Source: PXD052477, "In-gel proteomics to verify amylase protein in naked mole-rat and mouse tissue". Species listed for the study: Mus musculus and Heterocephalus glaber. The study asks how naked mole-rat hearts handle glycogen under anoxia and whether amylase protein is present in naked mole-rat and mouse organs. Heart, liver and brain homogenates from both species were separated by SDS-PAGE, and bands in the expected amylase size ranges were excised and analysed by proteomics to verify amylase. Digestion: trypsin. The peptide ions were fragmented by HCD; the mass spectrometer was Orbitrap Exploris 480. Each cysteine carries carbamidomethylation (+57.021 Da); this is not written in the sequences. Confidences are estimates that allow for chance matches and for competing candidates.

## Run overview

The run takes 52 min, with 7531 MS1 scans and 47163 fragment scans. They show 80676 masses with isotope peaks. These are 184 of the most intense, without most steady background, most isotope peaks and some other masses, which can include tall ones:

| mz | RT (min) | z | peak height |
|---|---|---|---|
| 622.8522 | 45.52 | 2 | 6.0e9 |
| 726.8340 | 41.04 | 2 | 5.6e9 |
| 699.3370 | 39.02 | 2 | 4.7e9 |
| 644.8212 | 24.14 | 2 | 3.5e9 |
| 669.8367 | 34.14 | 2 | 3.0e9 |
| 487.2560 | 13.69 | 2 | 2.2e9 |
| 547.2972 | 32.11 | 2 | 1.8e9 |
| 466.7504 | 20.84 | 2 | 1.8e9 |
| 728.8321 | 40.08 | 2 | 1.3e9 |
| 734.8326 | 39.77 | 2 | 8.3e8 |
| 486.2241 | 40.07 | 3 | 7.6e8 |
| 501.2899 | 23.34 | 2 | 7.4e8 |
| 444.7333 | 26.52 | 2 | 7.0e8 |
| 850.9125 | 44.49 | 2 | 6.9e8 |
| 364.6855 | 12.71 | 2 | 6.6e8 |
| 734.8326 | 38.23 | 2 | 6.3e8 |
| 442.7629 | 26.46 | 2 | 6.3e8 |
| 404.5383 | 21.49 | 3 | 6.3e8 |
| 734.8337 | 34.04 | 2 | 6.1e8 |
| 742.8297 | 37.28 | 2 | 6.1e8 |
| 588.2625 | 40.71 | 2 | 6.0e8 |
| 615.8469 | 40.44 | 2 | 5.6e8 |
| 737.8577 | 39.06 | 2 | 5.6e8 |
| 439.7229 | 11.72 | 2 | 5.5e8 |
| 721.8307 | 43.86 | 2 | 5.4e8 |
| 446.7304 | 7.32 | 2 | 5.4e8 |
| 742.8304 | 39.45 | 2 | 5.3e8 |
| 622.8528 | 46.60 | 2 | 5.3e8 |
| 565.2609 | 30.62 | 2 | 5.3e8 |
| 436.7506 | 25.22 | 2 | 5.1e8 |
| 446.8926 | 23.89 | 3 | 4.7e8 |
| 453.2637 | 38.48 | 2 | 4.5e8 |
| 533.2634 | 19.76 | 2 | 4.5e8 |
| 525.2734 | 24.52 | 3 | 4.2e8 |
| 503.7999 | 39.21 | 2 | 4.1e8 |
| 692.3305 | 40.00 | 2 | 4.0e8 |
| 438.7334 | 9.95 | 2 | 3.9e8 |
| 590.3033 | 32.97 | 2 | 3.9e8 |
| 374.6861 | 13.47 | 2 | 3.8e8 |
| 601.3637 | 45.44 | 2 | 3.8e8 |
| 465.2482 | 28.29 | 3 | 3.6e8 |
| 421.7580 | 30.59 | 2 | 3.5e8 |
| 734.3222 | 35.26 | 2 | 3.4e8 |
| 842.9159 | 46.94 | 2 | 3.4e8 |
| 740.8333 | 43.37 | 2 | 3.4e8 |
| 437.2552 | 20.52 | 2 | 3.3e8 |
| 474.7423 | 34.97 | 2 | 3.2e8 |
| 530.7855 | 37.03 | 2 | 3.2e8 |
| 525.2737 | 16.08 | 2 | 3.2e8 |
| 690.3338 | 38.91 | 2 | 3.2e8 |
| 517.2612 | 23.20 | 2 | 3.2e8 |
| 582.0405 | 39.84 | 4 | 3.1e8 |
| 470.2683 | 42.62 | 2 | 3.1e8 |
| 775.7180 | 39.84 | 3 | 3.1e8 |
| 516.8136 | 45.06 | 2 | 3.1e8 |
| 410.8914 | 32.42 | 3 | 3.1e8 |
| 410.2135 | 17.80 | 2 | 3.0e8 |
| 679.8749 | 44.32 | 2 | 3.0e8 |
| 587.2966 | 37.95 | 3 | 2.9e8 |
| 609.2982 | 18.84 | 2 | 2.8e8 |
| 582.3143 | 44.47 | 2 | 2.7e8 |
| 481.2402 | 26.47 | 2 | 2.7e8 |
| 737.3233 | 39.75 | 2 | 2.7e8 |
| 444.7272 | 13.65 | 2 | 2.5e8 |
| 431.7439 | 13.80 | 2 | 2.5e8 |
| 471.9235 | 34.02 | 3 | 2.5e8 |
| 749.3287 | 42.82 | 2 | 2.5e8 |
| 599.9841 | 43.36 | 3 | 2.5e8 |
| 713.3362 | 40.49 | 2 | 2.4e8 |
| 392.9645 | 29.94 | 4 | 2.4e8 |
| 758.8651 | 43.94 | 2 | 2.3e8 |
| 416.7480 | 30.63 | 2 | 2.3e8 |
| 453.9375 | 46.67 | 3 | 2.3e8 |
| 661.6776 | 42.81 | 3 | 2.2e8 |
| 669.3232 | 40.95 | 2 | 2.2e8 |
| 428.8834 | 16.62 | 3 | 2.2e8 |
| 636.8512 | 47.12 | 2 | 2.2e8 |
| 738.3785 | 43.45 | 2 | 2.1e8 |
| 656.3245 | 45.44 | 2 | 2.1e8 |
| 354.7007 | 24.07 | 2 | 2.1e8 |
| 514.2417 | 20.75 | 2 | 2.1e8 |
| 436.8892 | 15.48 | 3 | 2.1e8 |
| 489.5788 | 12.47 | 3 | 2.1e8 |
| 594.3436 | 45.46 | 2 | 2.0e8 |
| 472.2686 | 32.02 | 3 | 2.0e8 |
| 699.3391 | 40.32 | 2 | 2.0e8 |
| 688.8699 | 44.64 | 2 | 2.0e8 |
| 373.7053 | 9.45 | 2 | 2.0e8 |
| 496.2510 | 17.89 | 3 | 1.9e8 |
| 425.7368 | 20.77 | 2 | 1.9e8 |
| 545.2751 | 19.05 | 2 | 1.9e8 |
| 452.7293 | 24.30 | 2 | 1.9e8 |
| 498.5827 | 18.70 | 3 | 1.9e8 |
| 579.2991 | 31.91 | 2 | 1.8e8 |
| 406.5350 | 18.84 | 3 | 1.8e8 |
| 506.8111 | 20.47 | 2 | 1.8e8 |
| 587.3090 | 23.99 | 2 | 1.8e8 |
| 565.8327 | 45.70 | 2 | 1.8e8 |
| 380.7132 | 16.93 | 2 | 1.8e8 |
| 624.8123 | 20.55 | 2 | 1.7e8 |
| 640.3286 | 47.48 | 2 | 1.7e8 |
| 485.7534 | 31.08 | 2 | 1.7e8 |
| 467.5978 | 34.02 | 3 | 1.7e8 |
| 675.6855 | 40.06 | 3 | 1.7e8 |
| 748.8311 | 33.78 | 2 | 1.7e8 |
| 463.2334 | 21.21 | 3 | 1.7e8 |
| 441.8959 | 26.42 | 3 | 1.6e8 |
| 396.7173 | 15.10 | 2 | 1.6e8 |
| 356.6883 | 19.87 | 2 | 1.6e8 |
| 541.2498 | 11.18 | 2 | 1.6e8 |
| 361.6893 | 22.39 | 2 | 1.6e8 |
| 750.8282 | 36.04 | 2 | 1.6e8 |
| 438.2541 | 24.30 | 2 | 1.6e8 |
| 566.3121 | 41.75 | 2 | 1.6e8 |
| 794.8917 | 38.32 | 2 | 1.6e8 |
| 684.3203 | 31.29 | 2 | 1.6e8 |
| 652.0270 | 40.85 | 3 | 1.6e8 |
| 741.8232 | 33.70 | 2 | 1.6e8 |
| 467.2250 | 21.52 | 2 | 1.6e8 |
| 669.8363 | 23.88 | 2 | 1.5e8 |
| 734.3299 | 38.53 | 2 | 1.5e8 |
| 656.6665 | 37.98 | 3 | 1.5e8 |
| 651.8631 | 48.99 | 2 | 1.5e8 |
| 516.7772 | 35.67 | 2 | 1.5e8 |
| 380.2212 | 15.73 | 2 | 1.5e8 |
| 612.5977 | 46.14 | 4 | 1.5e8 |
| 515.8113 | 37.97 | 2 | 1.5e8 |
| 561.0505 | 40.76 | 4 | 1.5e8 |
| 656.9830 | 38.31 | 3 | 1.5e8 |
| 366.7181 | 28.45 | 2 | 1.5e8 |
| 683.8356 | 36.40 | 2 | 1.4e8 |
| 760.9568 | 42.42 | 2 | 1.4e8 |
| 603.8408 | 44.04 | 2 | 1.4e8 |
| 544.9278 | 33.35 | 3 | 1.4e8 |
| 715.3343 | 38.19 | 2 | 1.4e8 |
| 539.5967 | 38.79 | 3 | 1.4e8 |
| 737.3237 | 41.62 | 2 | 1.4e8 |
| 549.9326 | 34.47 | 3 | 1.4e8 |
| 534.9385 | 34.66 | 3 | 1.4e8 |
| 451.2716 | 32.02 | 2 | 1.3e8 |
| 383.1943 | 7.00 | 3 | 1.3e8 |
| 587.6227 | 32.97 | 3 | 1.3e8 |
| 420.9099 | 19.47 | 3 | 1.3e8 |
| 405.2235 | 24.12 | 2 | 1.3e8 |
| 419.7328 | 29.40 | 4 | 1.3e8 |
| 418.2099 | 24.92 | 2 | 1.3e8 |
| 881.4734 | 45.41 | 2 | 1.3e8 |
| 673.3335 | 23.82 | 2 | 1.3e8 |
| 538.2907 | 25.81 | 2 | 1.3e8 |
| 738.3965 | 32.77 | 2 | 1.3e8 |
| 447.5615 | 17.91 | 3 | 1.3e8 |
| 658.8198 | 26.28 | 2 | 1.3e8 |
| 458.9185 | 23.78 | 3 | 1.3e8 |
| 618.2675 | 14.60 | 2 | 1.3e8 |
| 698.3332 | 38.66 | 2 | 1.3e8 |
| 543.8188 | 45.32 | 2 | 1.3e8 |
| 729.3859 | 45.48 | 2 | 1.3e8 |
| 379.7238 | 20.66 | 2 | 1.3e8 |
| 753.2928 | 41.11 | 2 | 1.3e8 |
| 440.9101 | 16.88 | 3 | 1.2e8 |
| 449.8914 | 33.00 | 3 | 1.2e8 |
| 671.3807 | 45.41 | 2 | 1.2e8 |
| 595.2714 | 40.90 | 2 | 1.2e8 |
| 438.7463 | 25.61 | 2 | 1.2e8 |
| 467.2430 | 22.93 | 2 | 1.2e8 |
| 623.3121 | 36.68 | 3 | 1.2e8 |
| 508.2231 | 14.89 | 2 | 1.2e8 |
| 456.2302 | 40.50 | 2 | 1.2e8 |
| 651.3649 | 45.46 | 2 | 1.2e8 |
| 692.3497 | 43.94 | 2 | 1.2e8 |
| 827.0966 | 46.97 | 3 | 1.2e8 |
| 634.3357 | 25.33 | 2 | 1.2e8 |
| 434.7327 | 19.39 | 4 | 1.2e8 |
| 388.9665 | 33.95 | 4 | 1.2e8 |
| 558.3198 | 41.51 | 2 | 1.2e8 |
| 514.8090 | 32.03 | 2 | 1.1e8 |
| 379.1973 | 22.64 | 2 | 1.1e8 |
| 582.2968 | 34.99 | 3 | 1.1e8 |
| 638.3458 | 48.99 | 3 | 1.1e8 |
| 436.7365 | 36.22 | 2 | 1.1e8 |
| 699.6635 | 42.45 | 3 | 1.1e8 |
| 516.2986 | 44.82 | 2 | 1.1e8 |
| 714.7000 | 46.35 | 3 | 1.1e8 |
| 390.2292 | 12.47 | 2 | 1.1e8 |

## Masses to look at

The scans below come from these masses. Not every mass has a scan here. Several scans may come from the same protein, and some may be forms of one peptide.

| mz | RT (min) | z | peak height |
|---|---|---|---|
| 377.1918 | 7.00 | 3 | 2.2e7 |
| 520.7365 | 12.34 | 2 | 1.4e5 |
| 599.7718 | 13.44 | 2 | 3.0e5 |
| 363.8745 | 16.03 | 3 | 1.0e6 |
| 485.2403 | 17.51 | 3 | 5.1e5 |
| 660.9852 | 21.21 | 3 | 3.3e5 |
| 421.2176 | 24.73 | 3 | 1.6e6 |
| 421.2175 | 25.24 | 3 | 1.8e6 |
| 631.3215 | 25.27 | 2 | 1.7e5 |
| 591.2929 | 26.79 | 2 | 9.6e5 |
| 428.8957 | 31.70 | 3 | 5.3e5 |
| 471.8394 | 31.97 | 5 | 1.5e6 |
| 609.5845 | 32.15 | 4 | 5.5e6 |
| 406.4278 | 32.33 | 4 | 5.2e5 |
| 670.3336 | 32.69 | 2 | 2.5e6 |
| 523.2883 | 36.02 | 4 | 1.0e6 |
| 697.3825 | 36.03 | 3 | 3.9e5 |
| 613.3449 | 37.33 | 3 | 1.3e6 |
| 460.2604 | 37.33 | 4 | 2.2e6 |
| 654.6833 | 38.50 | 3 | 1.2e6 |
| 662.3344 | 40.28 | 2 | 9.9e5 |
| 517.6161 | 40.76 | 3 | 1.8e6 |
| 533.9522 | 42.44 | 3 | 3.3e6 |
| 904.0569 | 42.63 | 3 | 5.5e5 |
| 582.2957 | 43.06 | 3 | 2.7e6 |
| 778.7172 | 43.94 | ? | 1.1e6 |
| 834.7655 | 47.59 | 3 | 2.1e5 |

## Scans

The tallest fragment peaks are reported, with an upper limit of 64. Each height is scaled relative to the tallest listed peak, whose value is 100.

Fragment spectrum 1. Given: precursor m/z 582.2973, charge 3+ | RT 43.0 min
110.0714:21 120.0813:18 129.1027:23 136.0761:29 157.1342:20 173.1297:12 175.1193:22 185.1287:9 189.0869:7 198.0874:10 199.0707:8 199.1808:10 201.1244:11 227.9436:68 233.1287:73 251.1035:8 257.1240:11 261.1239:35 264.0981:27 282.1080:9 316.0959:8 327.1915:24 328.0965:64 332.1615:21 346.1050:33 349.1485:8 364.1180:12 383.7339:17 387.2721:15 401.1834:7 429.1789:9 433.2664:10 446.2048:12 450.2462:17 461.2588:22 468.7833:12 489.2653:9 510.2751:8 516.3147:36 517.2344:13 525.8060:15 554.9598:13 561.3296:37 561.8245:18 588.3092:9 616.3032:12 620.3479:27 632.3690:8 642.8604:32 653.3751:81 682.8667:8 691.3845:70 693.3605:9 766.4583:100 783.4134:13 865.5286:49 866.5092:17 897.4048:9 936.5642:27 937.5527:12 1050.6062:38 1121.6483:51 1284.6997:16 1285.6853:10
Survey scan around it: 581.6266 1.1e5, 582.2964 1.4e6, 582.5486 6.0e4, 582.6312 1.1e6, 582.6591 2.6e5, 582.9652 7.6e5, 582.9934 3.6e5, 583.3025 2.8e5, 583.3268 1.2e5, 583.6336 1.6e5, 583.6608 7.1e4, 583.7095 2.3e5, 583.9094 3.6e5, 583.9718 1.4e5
Interpretation: ESM[Oxidation]PYANAVIHEVLR (confidence 0.99)
From: Cytochrome P450 2J2-like (LOC101719021, A0AAX6QBW8, Heterocephalus glaber)
Peak assignments:
mz,ion
766.4583,y(6)
653.3751,y(5)
233.1287,int. PY-28
691.3845,y(12)^2+
1121.6483,y(10)
865.5286,y(7)
1050.6062,y(9)
561.3296,y(10)^2+
516.3147,y(4)
261.1239,int. PY
346.1050,b(3)-18
642.8604,y(11)^2+
136.0761,immonium Y
936.5642,y(8)
327.1915,y(5)^2+
175.1193,y(1)
461.2588,y(12)^3+
110.0714,immonium H
332.1615,int. PYA
383.7339,y(6)^2+
1284.6997,y(11)
387.2721,y(3)
525.8060,y(9)^2+
468.7833,y(8)^2+
364.1180,b(3)
446.2048,int. PYAN
257.1240,int. ANA
433.2664,y(7)^2+
349.1485,int. YAN
199.0707,b(2)-18
682.8667,y(12)-17^2+
189.0869,a(2)

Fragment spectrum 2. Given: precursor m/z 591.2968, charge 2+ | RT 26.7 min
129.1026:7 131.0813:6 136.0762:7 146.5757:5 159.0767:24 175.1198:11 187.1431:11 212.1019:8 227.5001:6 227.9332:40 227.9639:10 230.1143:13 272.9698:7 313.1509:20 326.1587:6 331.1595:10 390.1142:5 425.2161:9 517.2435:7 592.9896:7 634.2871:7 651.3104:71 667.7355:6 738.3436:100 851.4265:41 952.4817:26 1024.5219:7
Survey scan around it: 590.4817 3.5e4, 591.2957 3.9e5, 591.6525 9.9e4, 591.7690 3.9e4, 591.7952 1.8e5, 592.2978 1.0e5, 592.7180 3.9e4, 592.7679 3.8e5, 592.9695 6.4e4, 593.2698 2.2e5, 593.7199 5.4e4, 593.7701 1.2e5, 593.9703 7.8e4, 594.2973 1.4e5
Interpretation: TGATLSPESYR (confidence 0.99)
From: Cytochrome P450 2J2-like (LOC101719021, A0AAX6QBW8, Heterocephalus glaber)
Peak assignments:
mz,ion
738.3436,y(6)
651.3104,y(5)
851.4265,y(7)
952.4817,y(8)
159.0767,b(2)
313.1509,b(4)-18
230.1143,b(3)
175.1198,y(1)
331.1595,b(4)
425.2161,y(3)
212.1019,b(3)-18
136.0762,immonium Y
634.2871,y(5)-17
326.1587,y(5)^2+
131.0813,a(2)

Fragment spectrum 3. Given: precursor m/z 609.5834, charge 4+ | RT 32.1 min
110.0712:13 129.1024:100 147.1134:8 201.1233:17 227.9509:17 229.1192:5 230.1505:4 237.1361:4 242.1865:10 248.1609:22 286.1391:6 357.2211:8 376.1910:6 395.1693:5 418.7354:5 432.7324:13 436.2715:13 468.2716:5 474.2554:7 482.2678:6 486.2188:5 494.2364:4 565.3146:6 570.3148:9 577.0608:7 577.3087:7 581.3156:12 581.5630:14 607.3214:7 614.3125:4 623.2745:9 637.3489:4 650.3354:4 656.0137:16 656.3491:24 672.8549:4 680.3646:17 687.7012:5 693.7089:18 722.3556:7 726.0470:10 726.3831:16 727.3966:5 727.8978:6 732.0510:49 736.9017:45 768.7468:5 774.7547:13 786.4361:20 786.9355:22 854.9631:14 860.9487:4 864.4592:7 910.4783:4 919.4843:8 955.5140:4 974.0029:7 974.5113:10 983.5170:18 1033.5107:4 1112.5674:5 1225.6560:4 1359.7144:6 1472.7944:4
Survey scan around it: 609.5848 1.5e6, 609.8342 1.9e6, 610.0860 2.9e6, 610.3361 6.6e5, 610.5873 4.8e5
Interpretation: LKDLGAEHVITEEELRKPETK (confidence 0.99)
From: Enoyl-[acyl-carrier-protein] reductase, mitochondrial (Mecr, A0AAX6QXS7, Heterocephalus glaber)
Peak assignments:
mz,ion
129.1024,y(1)-18
732.0510,y(19)^3+
736.9017,y(12)^2+
656.3491,y(17)^3+ iso1
248.1609,y(2)
786.9355,y(13)^2+ iso1
786.4361,y(13)^2+
983.5170,y(17)^2+
693.7089,y(18)^3+
680.3646,y(11)^2+
656.0137,y(17)^3+
581.5630,y(20)^4+ iso1
854.9631,y(14)^2+
436.2715,y(7)^2+
774.7547,y(20)^3+
432.7324,b(8)^2+
110.0712,immonium H
581.3156,y(20)^4+
974.5113,y(17)-18^2+
242.1865,b(2)
570.3148,y(14)^3+
919.4843,y(15)^2+
147.1134,y(1)
474.2554,y(4)
864.4592,b(8)
286.1391,int. DLG
482.2678,b(9)^2+
727.8978,y(12)-18^2+
1359.7144,y(11)
565.3146,y(9)^2+
727.3966,b(7)
229.1192,y(4)-17^2+
395.1693,int. GAEH
230.1505,y(2)-18
1472.7944,y(12)
237.1361,int. HV
910.4783,y(15)-18^2+

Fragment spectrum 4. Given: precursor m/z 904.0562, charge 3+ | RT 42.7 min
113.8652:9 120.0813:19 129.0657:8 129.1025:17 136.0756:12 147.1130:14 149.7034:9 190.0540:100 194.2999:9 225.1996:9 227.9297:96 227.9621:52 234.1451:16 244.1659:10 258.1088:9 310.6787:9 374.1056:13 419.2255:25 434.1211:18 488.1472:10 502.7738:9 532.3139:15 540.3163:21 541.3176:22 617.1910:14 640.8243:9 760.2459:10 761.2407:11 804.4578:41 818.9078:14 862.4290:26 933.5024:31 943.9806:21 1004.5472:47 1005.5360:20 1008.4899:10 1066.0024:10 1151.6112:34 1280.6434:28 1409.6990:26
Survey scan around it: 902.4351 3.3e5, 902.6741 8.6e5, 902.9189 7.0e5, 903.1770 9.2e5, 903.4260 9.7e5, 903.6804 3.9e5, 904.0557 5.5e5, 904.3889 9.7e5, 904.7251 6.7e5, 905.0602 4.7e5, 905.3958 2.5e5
Interpretation: [Acetyl]-M[Oxidation]EDM[Oxidation]NEYSNIEEFAEGSKINASK (confidence 0.99)
From: Heterogeneous nuclear ribonucleoprotein D-like (Hnrnpdl, Q9Z130, Mus musculus)
Peak assignments:
mz,ion
190.0540,b(1)
1004.5472,y(10)
804.4578,y(8)
1151.6112,y(11)
933.5024,y(9)
1280.6434,y(12)
1409.6990,y(13)
862.4290,y(16)^2+
419.2255,y(4)
120.0813,immonium F
434.1211,b(3)
129.1025,y(1)-18
234.1451,y(2)
532.3139,y(5)
818.9078,y(15)^2+
147.1130,y(1)
136.0756,immonium Y
1008.4899,y(18)^2+
760.2459,b(6)-64
258.1088,int. AEG
502.7738,y(10)^2+
640.8243,y(12)^2+

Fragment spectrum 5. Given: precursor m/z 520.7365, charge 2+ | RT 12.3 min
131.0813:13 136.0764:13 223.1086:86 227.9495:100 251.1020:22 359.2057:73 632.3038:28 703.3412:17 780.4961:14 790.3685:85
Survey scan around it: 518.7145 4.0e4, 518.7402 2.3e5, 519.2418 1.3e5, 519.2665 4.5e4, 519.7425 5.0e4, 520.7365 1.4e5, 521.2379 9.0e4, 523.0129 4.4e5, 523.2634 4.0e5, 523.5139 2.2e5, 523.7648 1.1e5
Interpretation: SYSASADPSR (confidence 0.90)
From: Enoyl-[acyl-carrier-protein] reductase, mitochondrial (Mecr, A0AAX6QXS7, Heterocephalus glaber)
Peak assignments:
mz,ion
223.1086,a(2)
790.3685,y(8)
359.2057,y(3)
632.3038,y(6)
251.1020,b(2)
703.3412,y(7)
136.0764,immonium Y

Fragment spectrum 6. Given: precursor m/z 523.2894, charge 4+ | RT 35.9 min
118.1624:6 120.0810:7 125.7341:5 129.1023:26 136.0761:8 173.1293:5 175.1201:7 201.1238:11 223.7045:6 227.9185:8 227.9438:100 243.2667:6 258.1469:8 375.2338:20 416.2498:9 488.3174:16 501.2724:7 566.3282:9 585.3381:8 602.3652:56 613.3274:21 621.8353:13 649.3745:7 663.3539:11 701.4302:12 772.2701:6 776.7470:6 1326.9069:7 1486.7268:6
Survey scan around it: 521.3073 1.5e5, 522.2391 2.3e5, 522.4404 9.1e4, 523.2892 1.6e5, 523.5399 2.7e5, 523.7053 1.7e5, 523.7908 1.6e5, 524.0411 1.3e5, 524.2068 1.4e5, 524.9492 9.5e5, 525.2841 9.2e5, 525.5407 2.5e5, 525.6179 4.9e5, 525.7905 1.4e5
Interpretation: KISSPTGSKDLQM[Oxidation]VNISLR (confidence 0.90)
From: Prohibitin-2 (Phb2, O35129, Mus musculus)
Peak assignments:
mz,ion
602.3652,y(5)
613.3274,b(12)-17^2+
375.2338,y(3)
488.3174,y(4)
621.8353,b(12)^2+
701.4302,y(6)
201.1238,int. IS
416.2498,b(4)
585.3381,y(5)-17
175.1201,y(1)
501.2724,b(10)^2+
173.1293,int. IS-28

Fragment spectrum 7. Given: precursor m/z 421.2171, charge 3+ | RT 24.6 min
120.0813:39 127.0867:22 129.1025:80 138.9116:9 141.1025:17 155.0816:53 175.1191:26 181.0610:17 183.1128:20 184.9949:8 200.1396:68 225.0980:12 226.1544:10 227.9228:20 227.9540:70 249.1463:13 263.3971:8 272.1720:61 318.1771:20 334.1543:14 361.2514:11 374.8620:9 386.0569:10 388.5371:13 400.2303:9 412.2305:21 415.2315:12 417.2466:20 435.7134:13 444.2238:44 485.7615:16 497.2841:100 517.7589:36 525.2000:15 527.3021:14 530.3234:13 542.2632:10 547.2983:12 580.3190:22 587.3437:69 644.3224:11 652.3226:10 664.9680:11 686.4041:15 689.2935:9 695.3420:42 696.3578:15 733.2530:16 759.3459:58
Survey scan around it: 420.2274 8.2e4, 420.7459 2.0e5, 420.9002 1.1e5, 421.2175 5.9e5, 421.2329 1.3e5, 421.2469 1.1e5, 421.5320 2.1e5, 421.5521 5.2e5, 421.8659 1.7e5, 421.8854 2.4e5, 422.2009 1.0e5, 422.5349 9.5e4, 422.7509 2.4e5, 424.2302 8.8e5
Interpretation: NLFKDM[Oxidation]PQPR (confidence 0.99)
From: Enoyl-[acyl-carrier-protein] reductase, mitochondrial (Mecr, A0AAX6QXS7, Heterocephalus glaber)
Peak assignments:
mz,ion
497.2841,y(4)
200.1396,a(2)
272.1720,y(2)
759.3459,y(6)
444.2238,y(7)^2+
120.0813,immonium F
517.7589,y(8)^2+
175.1191,y(1)
580.3190,y(5)-64
485.7615,y(8)-64^2+
249.1463,y(4)^2+
435.7134,y(7)-17^2+
644.3224,y(5)
400.2303,y(3)

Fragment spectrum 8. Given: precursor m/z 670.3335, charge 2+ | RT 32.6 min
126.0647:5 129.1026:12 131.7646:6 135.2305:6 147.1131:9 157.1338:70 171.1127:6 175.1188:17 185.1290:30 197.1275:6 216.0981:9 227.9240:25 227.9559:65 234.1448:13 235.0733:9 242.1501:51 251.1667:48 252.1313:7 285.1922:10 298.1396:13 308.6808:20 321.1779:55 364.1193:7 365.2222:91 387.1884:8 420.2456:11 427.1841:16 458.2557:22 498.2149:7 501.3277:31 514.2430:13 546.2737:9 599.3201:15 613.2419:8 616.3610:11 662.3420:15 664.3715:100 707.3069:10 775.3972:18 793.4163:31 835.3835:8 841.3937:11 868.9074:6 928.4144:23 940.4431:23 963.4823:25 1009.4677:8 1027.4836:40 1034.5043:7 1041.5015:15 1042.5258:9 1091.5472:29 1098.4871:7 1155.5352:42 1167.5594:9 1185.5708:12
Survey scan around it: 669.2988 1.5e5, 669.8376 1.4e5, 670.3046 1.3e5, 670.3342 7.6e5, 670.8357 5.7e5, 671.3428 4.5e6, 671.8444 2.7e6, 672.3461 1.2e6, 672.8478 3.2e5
Interpretation: ALGASM[Oxidation]EPFVSSK (confidence 0.99)
From: Enoyl-[acyl-carrier-protein] reductase, mitochondrial (Mecr, A0AAX6QXS7, Heterocephalus glaber)
Peak assignments:
mz,ion
664.3715,y(6)
157.1338,a(2)
321.1779,y(3)
242.1501,b(3)
1155.5352,y(11)
1027.4836,y(9)
793.4163,y(7)
185.1290,b(2)
963.4823,y(9)-64
940.4431,y(8)
775.3972,y(7)-18
514.2430,y(9)^2+
234.1448,y(2)
129.1026,y(1)-18
420.2456,y(4)
235.0733,int. SM[Oxidation]
1042.5258,b(11)-64
147.1131,y(1)
216.0981,int. GAS
1009.4677,y(9)-18
364.1193,int. SM[Oxidation]E
171.1127,int. LG

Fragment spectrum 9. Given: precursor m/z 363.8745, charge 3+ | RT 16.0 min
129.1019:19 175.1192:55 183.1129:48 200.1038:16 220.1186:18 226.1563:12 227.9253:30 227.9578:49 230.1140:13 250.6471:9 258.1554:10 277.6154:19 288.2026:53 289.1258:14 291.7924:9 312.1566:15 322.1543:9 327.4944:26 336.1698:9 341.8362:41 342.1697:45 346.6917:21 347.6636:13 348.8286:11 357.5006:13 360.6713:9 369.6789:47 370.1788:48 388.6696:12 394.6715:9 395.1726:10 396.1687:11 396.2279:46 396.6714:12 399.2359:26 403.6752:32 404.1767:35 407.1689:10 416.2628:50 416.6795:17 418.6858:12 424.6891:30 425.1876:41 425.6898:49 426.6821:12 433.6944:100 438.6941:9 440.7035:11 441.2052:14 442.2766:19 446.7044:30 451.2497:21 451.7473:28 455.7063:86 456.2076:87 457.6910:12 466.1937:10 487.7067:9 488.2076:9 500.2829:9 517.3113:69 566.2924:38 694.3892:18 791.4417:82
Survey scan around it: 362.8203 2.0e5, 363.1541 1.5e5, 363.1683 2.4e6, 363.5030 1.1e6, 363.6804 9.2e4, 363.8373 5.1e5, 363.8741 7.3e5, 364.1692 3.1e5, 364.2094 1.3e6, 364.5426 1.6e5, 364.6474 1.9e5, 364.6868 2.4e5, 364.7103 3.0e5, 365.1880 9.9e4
Interpretation: VAQPKEVYR (confidence 0.98)
From: Heterogeneous nuclear ribonucleoprotein D-like (Hnrnpdl, Q9Z130, Mus musculus)
Peak assignments:
mz,ion
791.4417,y(6)
175.1192,y(1)
396.2279,b(4)
566.2924,y(4)
451.2497,y(7)-18^2+
694.3892,y(5)

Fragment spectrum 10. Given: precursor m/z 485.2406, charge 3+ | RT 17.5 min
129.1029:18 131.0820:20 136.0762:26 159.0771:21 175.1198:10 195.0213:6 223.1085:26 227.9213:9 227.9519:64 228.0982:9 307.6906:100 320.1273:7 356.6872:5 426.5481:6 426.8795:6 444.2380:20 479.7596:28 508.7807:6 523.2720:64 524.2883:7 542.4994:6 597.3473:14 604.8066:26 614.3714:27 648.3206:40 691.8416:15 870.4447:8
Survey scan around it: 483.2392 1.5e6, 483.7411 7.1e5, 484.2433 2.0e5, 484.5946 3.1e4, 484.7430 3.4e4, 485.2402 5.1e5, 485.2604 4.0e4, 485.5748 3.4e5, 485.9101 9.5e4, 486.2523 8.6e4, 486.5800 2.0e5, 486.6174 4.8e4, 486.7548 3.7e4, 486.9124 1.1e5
Interpretation: ASSYSASADPSRVR (confidence 0.99)
From: Enoyl-[acyl-carrier-protein] reductase, mitochondrial (Mecr, A0AAX6QXS7, Heterocephalus glaber)
Peak assignments:
mz,ion
307.6906,y(5)^2+
523.2720,y(10)^2+
648.3206,y(12)^2+
479.7596,y(9)^2+
614.3714,y(5)
604.8066,y(11)^2+
136.0762,immonium Y
159.0771,b(2)
444.2380,y(8)^2+
131.0820,a(2)
691.8416,y(13)^2+
597.3473,y(5)-17
175.1198,y(1)
228.0982,b(3)-18
870.4447,y(8)-17
356.6872,y(6)-17^2+

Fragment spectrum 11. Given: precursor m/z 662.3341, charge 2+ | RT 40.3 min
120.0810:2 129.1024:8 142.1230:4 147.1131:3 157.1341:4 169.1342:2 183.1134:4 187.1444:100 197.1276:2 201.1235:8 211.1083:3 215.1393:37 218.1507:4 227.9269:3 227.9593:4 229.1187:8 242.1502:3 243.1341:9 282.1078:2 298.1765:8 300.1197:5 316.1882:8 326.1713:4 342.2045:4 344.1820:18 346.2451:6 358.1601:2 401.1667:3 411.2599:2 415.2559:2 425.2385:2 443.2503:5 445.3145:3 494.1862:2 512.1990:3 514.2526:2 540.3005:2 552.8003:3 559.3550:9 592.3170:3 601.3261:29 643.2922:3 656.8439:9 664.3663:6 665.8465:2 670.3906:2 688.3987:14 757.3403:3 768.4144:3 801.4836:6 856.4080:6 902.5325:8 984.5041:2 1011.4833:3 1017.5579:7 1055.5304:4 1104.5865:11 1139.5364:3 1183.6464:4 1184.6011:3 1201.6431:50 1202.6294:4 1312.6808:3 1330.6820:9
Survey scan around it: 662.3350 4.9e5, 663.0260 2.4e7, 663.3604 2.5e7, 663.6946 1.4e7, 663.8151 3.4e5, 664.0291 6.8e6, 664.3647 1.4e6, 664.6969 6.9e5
Relative to scan 8, the neutral mass is about 16.00 Da lighter. The peaks in common include scan 8's b(3), y(1) and y(6). Shifted by that mass: that scan's y(9) to 1011.4833, y(11) to 1139.5364.
Interpretation: ALGASMEPFVSSK (confidence 0.75); else another sequence or form (confidence 0.25)
From: Enoyl-[acyl-carrier-protein] reductase, mitochondrial (Mecr, A0AAX6QXS7, Heterocephalus glaber), if the peptide is right
Peak assignments:
mz,ion
129.1024,y(1)-18
664.3663,y(6)
157.1341,a(2)
1139.5364,y(11)
242.1502,b(3)
147.1131,y(1)
1011.4833,y(9)
120.0810,immonium F
Apparently also in the isolation window: TITLEVEPSDTIENVKAK, 3+, precursor 663.03. Ions: b(2) 215.1393, y(2) 218.1507, b(3) 316.1882, y(3) 346.2451, y(4) 445.3145, y(5) 559.3550, y(6) 688.3987, y(7) 801.4836, y(8) 902.5325, y(9) 1017.5579, y(10) 1104.5865, y(11) 1201.6431, y(12) 1330.6820

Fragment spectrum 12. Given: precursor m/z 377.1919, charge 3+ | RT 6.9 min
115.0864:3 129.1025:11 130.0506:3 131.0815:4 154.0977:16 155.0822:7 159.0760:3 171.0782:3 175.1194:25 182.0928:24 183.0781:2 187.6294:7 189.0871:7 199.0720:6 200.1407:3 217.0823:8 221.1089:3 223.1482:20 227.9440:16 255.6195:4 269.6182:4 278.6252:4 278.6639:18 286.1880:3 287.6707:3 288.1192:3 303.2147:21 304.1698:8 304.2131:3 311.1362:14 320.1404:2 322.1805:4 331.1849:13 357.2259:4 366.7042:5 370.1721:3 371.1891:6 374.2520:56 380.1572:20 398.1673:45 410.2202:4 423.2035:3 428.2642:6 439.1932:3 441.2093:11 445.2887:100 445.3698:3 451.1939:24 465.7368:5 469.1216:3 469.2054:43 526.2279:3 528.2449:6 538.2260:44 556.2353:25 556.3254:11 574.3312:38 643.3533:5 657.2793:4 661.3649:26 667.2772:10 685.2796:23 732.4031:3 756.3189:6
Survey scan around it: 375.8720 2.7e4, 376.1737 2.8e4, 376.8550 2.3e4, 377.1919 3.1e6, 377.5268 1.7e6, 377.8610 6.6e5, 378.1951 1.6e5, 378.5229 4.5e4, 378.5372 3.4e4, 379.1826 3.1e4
Interpretation: AFSYSSQLAR (confidence 0.40); else another sequence or form (confidence 0.60)
From: Zinc finger protein 94 (LOC101722919, A0AAX6QWF1, Heterocephalus glaber), if the peptide is right
Peak assignments:
mz,ion
538.2260,b(5)-18
469.2054,b(4)
574.3312,y(5)
661.3649,y(6)
556.2353,b(5)
175.1194,y(1)
451.1939,b(4)-18
278.6639,y(5)-18^2+
331.1849,y(6)^2+
556.3254,y(5)-18
528.2449,a(5)
371.1891,precursor-18^3+
643.3533,y(6)-18
322.1805,y(6)-18^2+
287.6707,y(5)^2+

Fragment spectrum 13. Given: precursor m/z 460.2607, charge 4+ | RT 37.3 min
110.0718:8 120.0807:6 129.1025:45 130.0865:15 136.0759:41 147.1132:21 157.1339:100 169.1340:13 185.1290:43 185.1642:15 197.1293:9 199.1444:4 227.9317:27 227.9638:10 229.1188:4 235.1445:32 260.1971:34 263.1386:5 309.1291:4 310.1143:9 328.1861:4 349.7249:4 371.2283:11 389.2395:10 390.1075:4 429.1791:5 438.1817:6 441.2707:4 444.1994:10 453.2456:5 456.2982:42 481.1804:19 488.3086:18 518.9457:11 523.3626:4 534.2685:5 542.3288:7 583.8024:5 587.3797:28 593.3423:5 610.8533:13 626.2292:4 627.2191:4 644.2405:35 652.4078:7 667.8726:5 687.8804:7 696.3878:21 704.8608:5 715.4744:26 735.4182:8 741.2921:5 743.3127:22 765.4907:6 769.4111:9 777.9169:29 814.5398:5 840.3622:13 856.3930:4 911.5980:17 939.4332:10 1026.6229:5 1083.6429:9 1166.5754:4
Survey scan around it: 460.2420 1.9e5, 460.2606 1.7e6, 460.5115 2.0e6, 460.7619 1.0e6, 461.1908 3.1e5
Interpretation: ALVYGNHGDPVKVVELK (confidence 0.99)
From: Enoyl-[acyl-carrier-protein] reductase, mitochondrial (Mecr, A0AAX6QXS7, Heterocephalus glaber)
Peak assignments:
mz,ion
157.1339,a(2)
129.1025,y(1)-18
185.1290,b(2)
456.2982,y(8)^2+
136.0759,immonium Y
260.1971,y(2)
235.1445,int. VY-28
777.9169,y(14)^2+
587.3797,y(5)
715.4744,y(6)
147.1132,y(1)
696.3878,y(13)^2+
488.3086,y(4)
911.5980,y(8)
130.0865,y(1)-17
610.8533,y(11)^2+
169.1340,int. PV-28
518.9457,y(14)^3+
371.2283,y(3)-18
389.2395,y(3)
1083.6429,y(10)
310.1143,int. HGD
197.1293,int. PV
769.4111,y(14)-17^2+
110.0718,immonium H
542.3288,y(10)^2+
652.4078,int. PVKVVE
687.8804,y(13)-17^2+
814.5398,y(7)
1026.6229,y(9)
263.1386,int. VY
667.8726,y(12)^2+
328.1861,int. VVE
349.7249,y(6)-17^2+
441.2707,int. VVEL
309.1291,int. GNH
229.1188,int. VE
199.1444,int. VV
523.3626,int. PVKVV

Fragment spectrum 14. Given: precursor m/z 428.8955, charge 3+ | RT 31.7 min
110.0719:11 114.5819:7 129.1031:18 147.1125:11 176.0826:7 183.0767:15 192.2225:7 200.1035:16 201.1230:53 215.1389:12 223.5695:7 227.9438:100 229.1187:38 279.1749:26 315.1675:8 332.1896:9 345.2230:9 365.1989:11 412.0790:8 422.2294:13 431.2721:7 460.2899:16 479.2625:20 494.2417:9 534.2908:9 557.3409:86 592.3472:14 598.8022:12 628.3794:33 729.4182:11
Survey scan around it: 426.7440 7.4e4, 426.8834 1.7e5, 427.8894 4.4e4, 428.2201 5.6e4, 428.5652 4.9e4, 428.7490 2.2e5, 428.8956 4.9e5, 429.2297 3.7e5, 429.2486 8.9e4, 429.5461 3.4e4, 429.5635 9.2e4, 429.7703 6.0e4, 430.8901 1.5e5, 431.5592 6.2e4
Interpretation: AQEINHLFGQK (confidence 0.99)
From: Aspartoacylase isoform X1 (Aspa, A0AAX6PS06, Heterocephalus glaber)
Peak assignments:
mz,ion
479.2625,y(4)
129.1031,y(1)-18
200.1035,b(2)
183.0767,b(2)-17
592.3472,y(5)
422.2294,y(7)^2+
598.8022,y(10)-17^2+
110.0719,immonium H
729.4182,y(6)
147.1125,y(1)
365.1989,y(6)^2+
534.2908,y(9)-18^2+
332.1896,y(3)
315.1675,y(3)-17

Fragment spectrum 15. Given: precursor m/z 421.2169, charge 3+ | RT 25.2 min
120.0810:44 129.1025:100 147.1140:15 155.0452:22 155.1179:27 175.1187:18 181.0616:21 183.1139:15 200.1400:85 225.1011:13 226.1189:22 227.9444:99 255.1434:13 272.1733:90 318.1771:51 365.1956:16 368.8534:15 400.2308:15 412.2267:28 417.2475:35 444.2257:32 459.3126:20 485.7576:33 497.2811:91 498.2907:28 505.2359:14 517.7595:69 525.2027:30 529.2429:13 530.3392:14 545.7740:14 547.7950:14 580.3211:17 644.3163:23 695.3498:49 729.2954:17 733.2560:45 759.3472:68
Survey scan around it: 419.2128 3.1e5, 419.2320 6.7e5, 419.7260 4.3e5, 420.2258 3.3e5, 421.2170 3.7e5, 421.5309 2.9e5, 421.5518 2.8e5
The same precursor as scan 7. Shared peaks include scan 7's y(1), y(2), y(3), y(4), y(5), y(6), y(7)^2+ and y(8)^2+.
Interpretation: NLFKDM[Oxidation]PQPR (confidence 0.99)
From: Enoyl-[acyl-carrier-protein] reductase, mitochondrial (Mecr, A0AAX6QXS7, Heterocephalus glaber)
Peak assignments:
mz,ion
497.2811,y(4)
272.1733,y(2)
200.1400,a(2)
517.7595,y(8)^2+
759.3472,y(6)
695.3498,y(6)-64
120.0810,immonium F
485.7576,y(8)-64^2+
444.2257,y(7)^2+
412.2267,y(7)-64^2+
644.3163,y(5)
226.1189,int. PQ
175.1187,y(1)
580.3211,y(5)-64
400.2308,y(3)
255.1434,y(2)-17

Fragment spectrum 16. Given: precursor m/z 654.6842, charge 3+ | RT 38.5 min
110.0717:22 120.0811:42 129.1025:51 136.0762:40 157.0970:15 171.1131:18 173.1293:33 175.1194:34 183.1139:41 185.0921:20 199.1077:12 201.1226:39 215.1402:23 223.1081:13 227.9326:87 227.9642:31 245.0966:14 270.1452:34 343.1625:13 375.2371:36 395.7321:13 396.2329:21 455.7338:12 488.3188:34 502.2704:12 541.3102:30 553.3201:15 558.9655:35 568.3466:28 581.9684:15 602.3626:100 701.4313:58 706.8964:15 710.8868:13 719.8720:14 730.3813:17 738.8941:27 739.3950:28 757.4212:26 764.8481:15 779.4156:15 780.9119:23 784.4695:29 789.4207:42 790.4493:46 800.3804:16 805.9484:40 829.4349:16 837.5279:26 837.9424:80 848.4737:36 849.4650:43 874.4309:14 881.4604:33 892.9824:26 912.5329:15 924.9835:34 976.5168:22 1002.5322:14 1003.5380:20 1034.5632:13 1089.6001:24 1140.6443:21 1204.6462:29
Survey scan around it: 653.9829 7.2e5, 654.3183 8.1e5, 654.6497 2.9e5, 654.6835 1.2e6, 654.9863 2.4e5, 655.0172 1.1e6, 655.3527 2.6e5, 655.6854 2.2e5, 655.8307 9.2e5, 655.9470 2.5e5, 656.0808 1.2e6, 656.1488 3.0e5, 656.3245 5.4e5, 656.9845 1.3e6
Against scan 6, this peptide measures about 128.10 Da lighter. Shared peaks include scan 6's y(1), y(3), y(4), y(5) and y(6).
Interpretation: ISSPTGSKDLQM[Oxidation]VNISLR (confidence 0.99)
From: Prohibitin-2 (Phb2, O35129, Mus musculus)
Peak assignments:
mz,ion
602.3626,y(5)
837.9424,y(15)^2+
701.4313,y(6)
849.4650,y(16)-64^2+
789.4207,y(14)^2+
183.1139,b(2)-18
805.9484,y(15)-64^2+
201.1226,b(2)
375.2371,y(3)
848.4737,y(7)
558.9655,y(15)^3+
175.1194,y(1)
270.1452,b(3)-18
924.9835,y(17)^2+
488.3188,y(4)
881.4604,y(16)^2+
173.1293,a(2)
1204.6462,y(10)
784.4695,y(7)-64
739.3950,y(13)^2+ iso1
738.8941,y(13)^2+
892.9824,y(17)-64^2+
757.4212,y(14)-64^2+
1089.6001,y(9)
780.9119,y(14)-17^2+
976.5168,y(8)
1140.6443,y(10)-64
185.0921,int. SP
171.1131,int. PT-28
730.3813,y(13)-17^2+
829.4349,y(15)-17^2+
912.5329,y(8)-64
706.8964,y(13)-64^2+
157.0970,int. SP-28
343.1625,int. SPTG
199.1077,int. PT

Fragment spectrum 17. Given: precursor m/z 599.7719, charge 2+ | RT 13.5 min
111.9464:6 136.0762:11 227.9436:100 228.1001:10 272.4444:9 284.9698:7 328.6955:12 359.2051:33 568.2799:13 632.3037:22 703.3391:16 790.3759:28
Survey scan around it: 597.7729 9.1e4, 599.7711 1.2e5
Compared with scan 5, the neutral mass is about 158.07 Da heavier. Recurring here: scan 5's y(3), y(6), y(7) and y(8).
Interpretation: ASSYSASADPSR (confidence 0.90)
From: Enoyl-[acyl-carrier-protein] reductase, mitochondrial (Mecr, A0AAX6QXS7, Heterocephalus glaber)
Peak assignments:
mz,ion
359.2051,y(3)
790.3759,y(8)
632.3037,y(6)
703.3391,y(7)
136.0762,immonium Y
228.1001,b(3)-18

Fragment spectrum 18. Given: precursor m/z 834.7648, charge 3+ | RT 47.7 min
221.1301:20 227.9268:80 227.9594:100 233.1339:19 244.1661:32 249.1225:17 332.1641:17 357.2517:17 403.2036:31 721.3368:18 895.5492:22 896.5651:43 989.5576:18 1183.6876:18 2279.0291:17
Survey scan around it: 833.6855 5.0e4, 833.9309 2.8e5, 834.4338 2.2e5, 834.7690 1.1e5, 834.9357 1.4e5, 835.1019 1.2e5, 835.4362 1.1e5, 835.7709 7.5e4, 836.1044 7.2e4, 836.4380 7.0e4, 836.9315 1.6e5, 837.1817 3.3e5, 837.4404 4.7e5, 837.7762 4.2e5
Interpretation: M[Oxidation]LAAPINPSDINM[Oxidation]IQGNYGILPK (confidence 0.50); else M[Oxidation]LAAPINPSDINM[Oxidation]IQGNYGLLPK (confidence 0.05); else another sequence or form (confidence 0.45)
The I/L forms fit the peaks equally well.
From: Enoyl-[acyl-carrier-protein] reductase, mitochondrial (Mecr, A0AAX6QXS7, Heterocephalus glaber), if the peptide is right
Peak assignments (top candidate):
mz,ion
244.1661,y(2)
403.2036,b(4)
233.1339,a(2)
989.5576,y(9)
332.1641,b(3)
357.2517,y(3)

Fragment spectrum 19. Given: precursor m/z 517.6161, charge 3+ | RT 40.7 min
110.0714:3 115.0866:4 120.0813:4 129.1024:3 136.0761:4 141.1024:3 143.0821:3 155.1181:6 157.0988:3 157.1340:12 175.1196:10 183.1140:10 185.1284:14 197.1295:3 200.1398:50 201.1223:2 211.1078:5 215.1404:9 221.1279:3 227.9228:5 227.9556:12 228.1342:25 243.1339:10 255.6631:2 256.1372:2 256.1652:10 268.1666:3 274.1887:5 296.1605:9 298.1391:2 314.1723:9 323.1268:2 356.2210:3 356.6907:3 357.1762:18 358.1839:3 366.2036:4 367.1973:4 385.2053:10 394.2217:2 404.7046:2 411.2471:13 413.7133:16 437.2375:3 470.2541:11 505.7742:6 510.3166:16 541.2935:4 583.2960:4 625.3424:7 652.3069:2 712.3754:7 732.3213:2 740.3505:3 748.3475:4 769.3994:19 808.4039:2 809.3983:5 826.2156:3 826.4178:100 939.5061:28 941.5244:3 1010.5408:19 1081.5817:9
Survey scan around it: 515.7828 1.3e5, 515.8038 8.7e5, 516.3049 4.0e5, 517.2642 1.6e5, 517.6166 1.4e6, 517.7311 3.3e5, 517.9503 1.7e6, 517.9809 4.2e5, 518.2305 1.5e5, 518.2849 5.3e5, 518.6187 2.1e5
Interpretation: NLELAALGGSDVHVR (confidence 0.99)
From: Enoyl-[acyl-carrier-protein] reductase, mitochondrial (Mecr, A0AAX6QXS7, Heterocephalus glaber)
Peak assignments:
mz,ion
826.4178,y(8)
200.1398,a(2)
939.5061,y(9)
228.1342,b(2)
1010.5408,y(10)
769.3994,y(7)
357.1762,b(3)
510.3166,y(4)
413.7133,y(8)^2+
185.1284,int. LA
411.2471,y(3)
157.1340,int. LA-28
256.1652,int. LAA
243.1339,int. LE
175.1196,y(1)
385.2053,y(7)^2+
215.1404,int. LE-28
296.1605,int. ELA-18
1081.5817,y(11)
314.1723,int. ELA
712.3754,y(6)
625.3424,y(5)
505.7742,y(10)^2+
809.3983,y(8)-17
211.1078,b(2)-17
274.1887,y(2)
541.2935,b(5)
115.0866,int. AA-28
110.0714,immonium H
143.0821,int. AA
356.2210,int. LEL
356.6907,y(6)^2+
394.2217,y(3)-17
404.7046,y(8)-18^2+
808.4039,y(8)-18
255.6631,y(4)^2+

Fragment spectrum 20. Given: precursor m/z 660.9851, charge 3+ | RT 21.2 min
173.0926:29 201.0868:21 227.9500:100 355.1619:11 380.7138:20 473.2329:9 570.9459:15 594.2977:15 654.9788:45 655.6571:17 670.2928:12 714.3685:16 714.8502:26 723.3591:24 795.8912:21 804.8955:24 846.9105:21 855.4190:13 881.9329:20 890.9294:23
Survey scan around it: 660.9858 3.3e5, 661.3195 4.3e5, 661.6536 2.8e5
Interpretation: EAATYALQEEDRGRESR (confidence 0.90)
From: Rho GTPase-activating protein 45 isoform X1 (Arhgap45, A0AAX6QMD0, Heterocephalus glaber)
Peak assignments:
mz,ion
654.9788,precursor-18^3+
173.0926,a(2)
714.8502,y(12)-17^2+
723.3591,y(12)^2+
804.8955,y(13)^2+
890.9294,y(15)^2+
795.8912,b(14)^2+
846.9105,y(14)-17^2+
201.0868,b(2)
380.7138,y(6)^2+
881.9329,y(15)-18^2+
855.4190,y(14)^2+
355.1619,b(4)-18

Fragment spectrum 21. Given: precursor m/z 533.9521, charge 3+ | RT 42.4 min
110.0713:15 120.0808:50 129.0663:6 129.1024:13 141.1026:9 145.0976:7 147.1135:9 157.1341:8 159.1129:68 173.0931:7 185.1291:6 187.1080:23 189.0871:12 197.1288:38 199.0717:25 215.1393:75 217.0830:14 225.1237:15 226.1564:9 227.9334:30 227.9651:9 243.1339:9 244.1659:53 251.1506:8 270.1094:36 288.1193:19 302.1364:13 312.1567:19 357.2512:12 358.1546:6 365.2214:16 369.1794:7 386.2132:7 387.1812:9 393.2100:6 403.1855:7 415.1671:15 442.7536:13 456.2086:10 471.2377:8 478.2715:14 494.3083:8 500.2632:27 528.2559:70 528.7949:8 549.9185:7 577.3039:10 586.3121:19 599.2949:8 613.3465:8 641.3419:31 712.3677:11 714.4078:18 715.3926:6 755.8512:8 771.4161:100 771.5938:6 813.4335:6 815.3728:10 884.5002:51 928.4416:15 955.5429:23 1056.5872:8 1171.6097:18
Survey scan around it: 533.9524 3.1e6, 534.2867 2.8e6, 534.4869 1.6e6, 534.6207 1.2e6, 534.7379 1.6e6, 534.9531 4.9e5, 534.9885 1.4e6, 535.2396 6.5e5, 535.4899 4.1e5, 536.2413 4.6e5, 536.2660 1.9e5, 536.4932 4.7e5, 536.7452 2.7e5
Interpretation: ELSVDTALGGYHLPK (confidence 0.99)
From: Cytochrome P450 2J2-like (LOC101719021, A0AAX6QBW8, Heterocephalus glaber)
Peak assignments:
mz,ion
771.4161,y(7)
215.1393,a(2)
159.1129,int. SV-28
244.1659,y(2)
884.5002,y(8)
270.1094,int. DTA-18
199.0717,int. DT-18
955.5429,y(9)
187.1080,int. SV
312.1567,b(3)-18
586.3121,y(11)^2+
288.1193,int. DTA
1171.6097,y(11)
110.0713,immonium H
225.1237,b(2)-18
217.0830,int. DT
478.2715,y(9)^2+
129.1024,y(1)-18
442.7536,y(8)^2+
302.1364,int. SVD
189.0871,int. DT-28
357.2512,y(3)
577.3039,y(11)-18^2+
147.1135,y(1)
243.1339,b(2)
226.1564,y(2)-18
157.1341,int. AL-28
471.2377,int. GYHL
251.1506,int. HL
1056.5872,y(10)
494.3083,y(4)
528.7949,y(10)^2+
403.1855,int. SVDT
173.0931,int. TA
386.2132,y(7)^2+
145.0976,int. TA-28
358.1546,int. GYH
185.1291,int. AL

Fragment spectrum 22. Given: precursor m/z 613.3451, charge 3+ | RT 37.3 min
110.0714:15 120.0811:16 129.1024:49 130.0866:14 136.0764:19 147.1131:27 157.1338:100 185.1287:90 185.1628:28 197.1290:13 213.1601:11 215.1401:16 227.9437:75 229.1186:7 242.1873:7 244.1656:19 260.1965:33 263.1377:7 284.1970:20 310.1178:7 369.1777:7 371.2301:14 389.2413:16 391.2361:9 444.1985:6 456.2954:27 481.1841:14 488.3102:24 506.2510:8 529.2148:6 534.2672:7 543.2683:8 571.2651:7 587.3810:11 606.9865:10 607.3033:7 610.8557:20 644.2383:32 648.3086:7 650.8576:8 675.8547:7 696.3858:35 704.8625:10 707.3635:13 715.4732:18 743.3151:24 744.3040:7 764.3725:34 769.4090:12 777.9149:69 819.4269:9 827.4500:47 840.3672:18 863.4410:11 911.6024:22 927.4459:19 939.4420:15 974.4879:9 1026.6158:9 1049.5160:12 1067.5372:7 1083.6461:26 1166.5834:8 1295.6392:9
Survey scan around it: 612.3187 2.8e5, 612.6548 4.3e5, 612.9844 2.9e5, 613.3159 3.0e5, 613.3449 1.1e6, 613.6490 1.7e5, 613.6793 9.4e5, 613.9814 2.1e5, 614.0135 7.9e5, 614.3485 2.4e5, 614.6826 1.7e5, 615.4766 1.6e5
Same neutral mass as scan 13, at another charge and at about the same time. The peaks in common include scan 13's y(6), y(8), y(8)^2+, y(9), y(10), y(11)^2+, y(13)^2+ and y(14)^2+.
Interpretation: ALVYGNHGDPVKVVELK (confidence 0.99)
From: Enoyl-[acyl-carrier-protein] reductase, mitochondrial (Mecr, A0AAX6QXS7, Heterocephalus glaber)
Peak assignments:
mz,ion
157.1338,a(2)
185.1287,b(2)
777.9149,y(14)^2+
129.1024,y(1)-18
827.4500,y(15)^2+
696.3858,y(13)^2+
260.1965,y(2)
456.2954,y(8)^2+
147.1131,y(1)
1083.6461,y(10)
488.3102,y(4)
911.6024,y(8)
610.8557,y(11)^2+
284.1970,b(3)
136.0764,immonium Y
927.4459,b(9)
715.4732,y(6)
389.2413,y(3)
110.0714,immonium H
130.0866,y(1)-17
371.2301,y(3)-18
197.1290,int. PV
769.4090,y(14)-17^2+
587.3810,y(5)
1026.6158,y(9)
229.1186,int. VE
242.1873,y(2)-18
675.8547,b(13)^2+
369.1777,int. GDPV
263.1377,int. VY
310.1178,int. HGD
Apparently also in the isolation window: IVM[Oxidation]EKEVEVGGCVFPK, 3+, precursor 612.98. Ions: b(2) 213.1601, y(2) 244.1656, y(3) 391.2361, y(7) 764.3725, y(8) 863.4410, b(8) 974.4879

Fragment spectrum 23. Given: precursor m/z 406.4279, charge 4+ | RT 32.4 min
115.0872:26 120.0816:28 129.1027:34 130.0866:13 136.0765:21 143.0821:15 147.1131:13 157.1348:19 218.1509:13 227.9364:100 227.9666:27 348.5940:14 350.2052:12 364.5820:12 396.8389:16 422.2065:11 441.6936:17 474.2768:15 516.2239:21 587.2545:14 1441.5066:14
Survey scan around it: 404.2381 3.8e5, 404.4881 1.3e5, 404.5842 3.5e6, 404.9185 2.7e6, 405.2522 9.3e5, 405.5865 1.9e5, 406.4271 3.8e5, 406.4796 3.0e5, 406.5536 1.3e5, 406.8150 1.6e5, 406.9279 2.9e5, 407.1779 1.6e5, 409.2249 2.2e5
Interpretation: unassigned

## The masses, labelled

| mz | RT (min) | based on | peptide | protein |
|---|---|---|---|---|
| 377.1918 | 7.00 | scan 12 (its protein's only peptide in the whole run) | AFSYSSQLAR (only a guess) | Zinc finger protein 94 (A0AAX6QWF1), if the peptide is right (rests on one peptide) |
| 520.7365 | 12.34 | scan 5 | SYSASADPSR | Mecr |
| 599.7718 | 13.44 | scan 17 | ASSYSASADPSR | Mecr |
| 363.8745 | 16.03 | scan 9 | VAQPKEVYR | Hnrnpdl |
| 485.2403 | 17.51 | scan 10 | ASSYSASADPSRVR | Mecr |
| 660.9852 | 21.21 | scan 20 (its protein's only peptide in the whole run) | EAATYALQEEDRGRESR | Arhgap45 (rests on one peptide) |
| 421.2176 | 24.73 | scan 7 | NLFKDM[Oxidation]PQPR | Mecr |
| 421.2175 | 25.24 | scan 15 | NLFKDM[Oxidation]PQPR | Mecr |
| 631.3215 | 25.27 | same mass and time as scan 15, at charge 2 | NLFKDM[Oxidation]PQPR | Mecr |
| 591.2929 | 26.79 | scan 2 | TGATLSPESYR | Cytochrome P450 2J2-like (A0AAX6QBW8) |
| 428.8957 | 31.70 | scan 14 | AQEINHLFGQK | Aspa |
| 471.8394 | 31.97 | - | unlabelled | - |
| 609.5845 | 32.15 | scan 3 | LKDLGAEHVITEEELRKPETK | Mecr |
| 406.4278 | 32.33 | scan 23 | unlabelled | - |
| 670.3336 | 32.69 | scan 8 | ALGASM[Oxidation]EPFVSSK | Mecr |
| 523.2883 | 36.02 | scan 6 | KISSPTGSKDLQM[Oxidation]VNISLR | Phb2 |
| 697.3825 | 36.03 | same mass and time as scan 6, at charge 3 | KISSPTGSKDLQM[Oxidation]VNISLR | Phb2 |
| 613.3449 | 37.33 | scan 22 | ALVYGNHGDPVKVVELK | Mecr |
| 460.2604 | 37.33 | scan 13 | ALVYGNHGDPVKVVELK | Mecr |
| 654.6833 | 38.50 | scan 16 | ISSPTGSKDLQM[Oxidation]VNISLR | Phb2 |
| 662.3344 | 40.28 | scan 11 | ALGASMEPFVSSK (uncertain) | Mecr, if the peptide is right |
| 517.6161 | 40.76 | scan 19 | NLELAALGGSDVHVR | Mecr |
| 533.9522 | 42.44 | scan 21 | ELSVDTALGGYHLPK | Cytochrome P450 2J2-like (A0AAX6QBW8) |
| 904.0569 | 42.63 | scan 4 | [Acetyl]-M[Oxidation]EDM[Oxidation]NEYSNIEEFAEGSKINASK | Hnrnpdl |
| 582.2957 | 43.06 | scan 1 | ESM[Oxidation]PYANAVIHEVLR | Cytochrome P450 2J2-like (A0AAX6QBW8) |
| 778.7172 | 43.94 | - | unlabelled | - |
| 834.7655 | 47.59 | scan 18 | M[Oxidation]LAAPINPSDINM[Oxidation]IQGNYGILPK (uncertain) | Mecr, if the peptide is right |

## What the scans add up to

- Scans 1, 2 and 21: 3 peptides of Cytochrome P450 2J2-like (LOC101719021, A0AAX6QBW8, Heterocephalus glaber). These scans cover residues 357-371, 383-397 and 485-495 of its 502 residues.
- Scans 3, 5, 7, 8, 10, 13, 15, 17, 19 and 22: 8 peptides of Enoyl-[acyl-carrier-protein] reductase, mitochondrial (Mecr, A0AAX6QXS7, Heterocephalus glaber). These scans cover residues 31-76, 228-258 and 366-378 of its 383 residues. Scans 11 and 18 may belong here too.
- Scans 4 and 9: 2 peptides of Heterogeneous nuclear ribonucleoprotein D-like (Hnrnpdl, Q9Z130, Mus musculus). These scans cover residues 1-23 and 188-196 of its 301 residues.
- Scans 6 and 16: 2 peptides of Prohibitin-2 (Phb2, O35129, Mus musculus). These scans cover residues 89-107 of its 299 residues.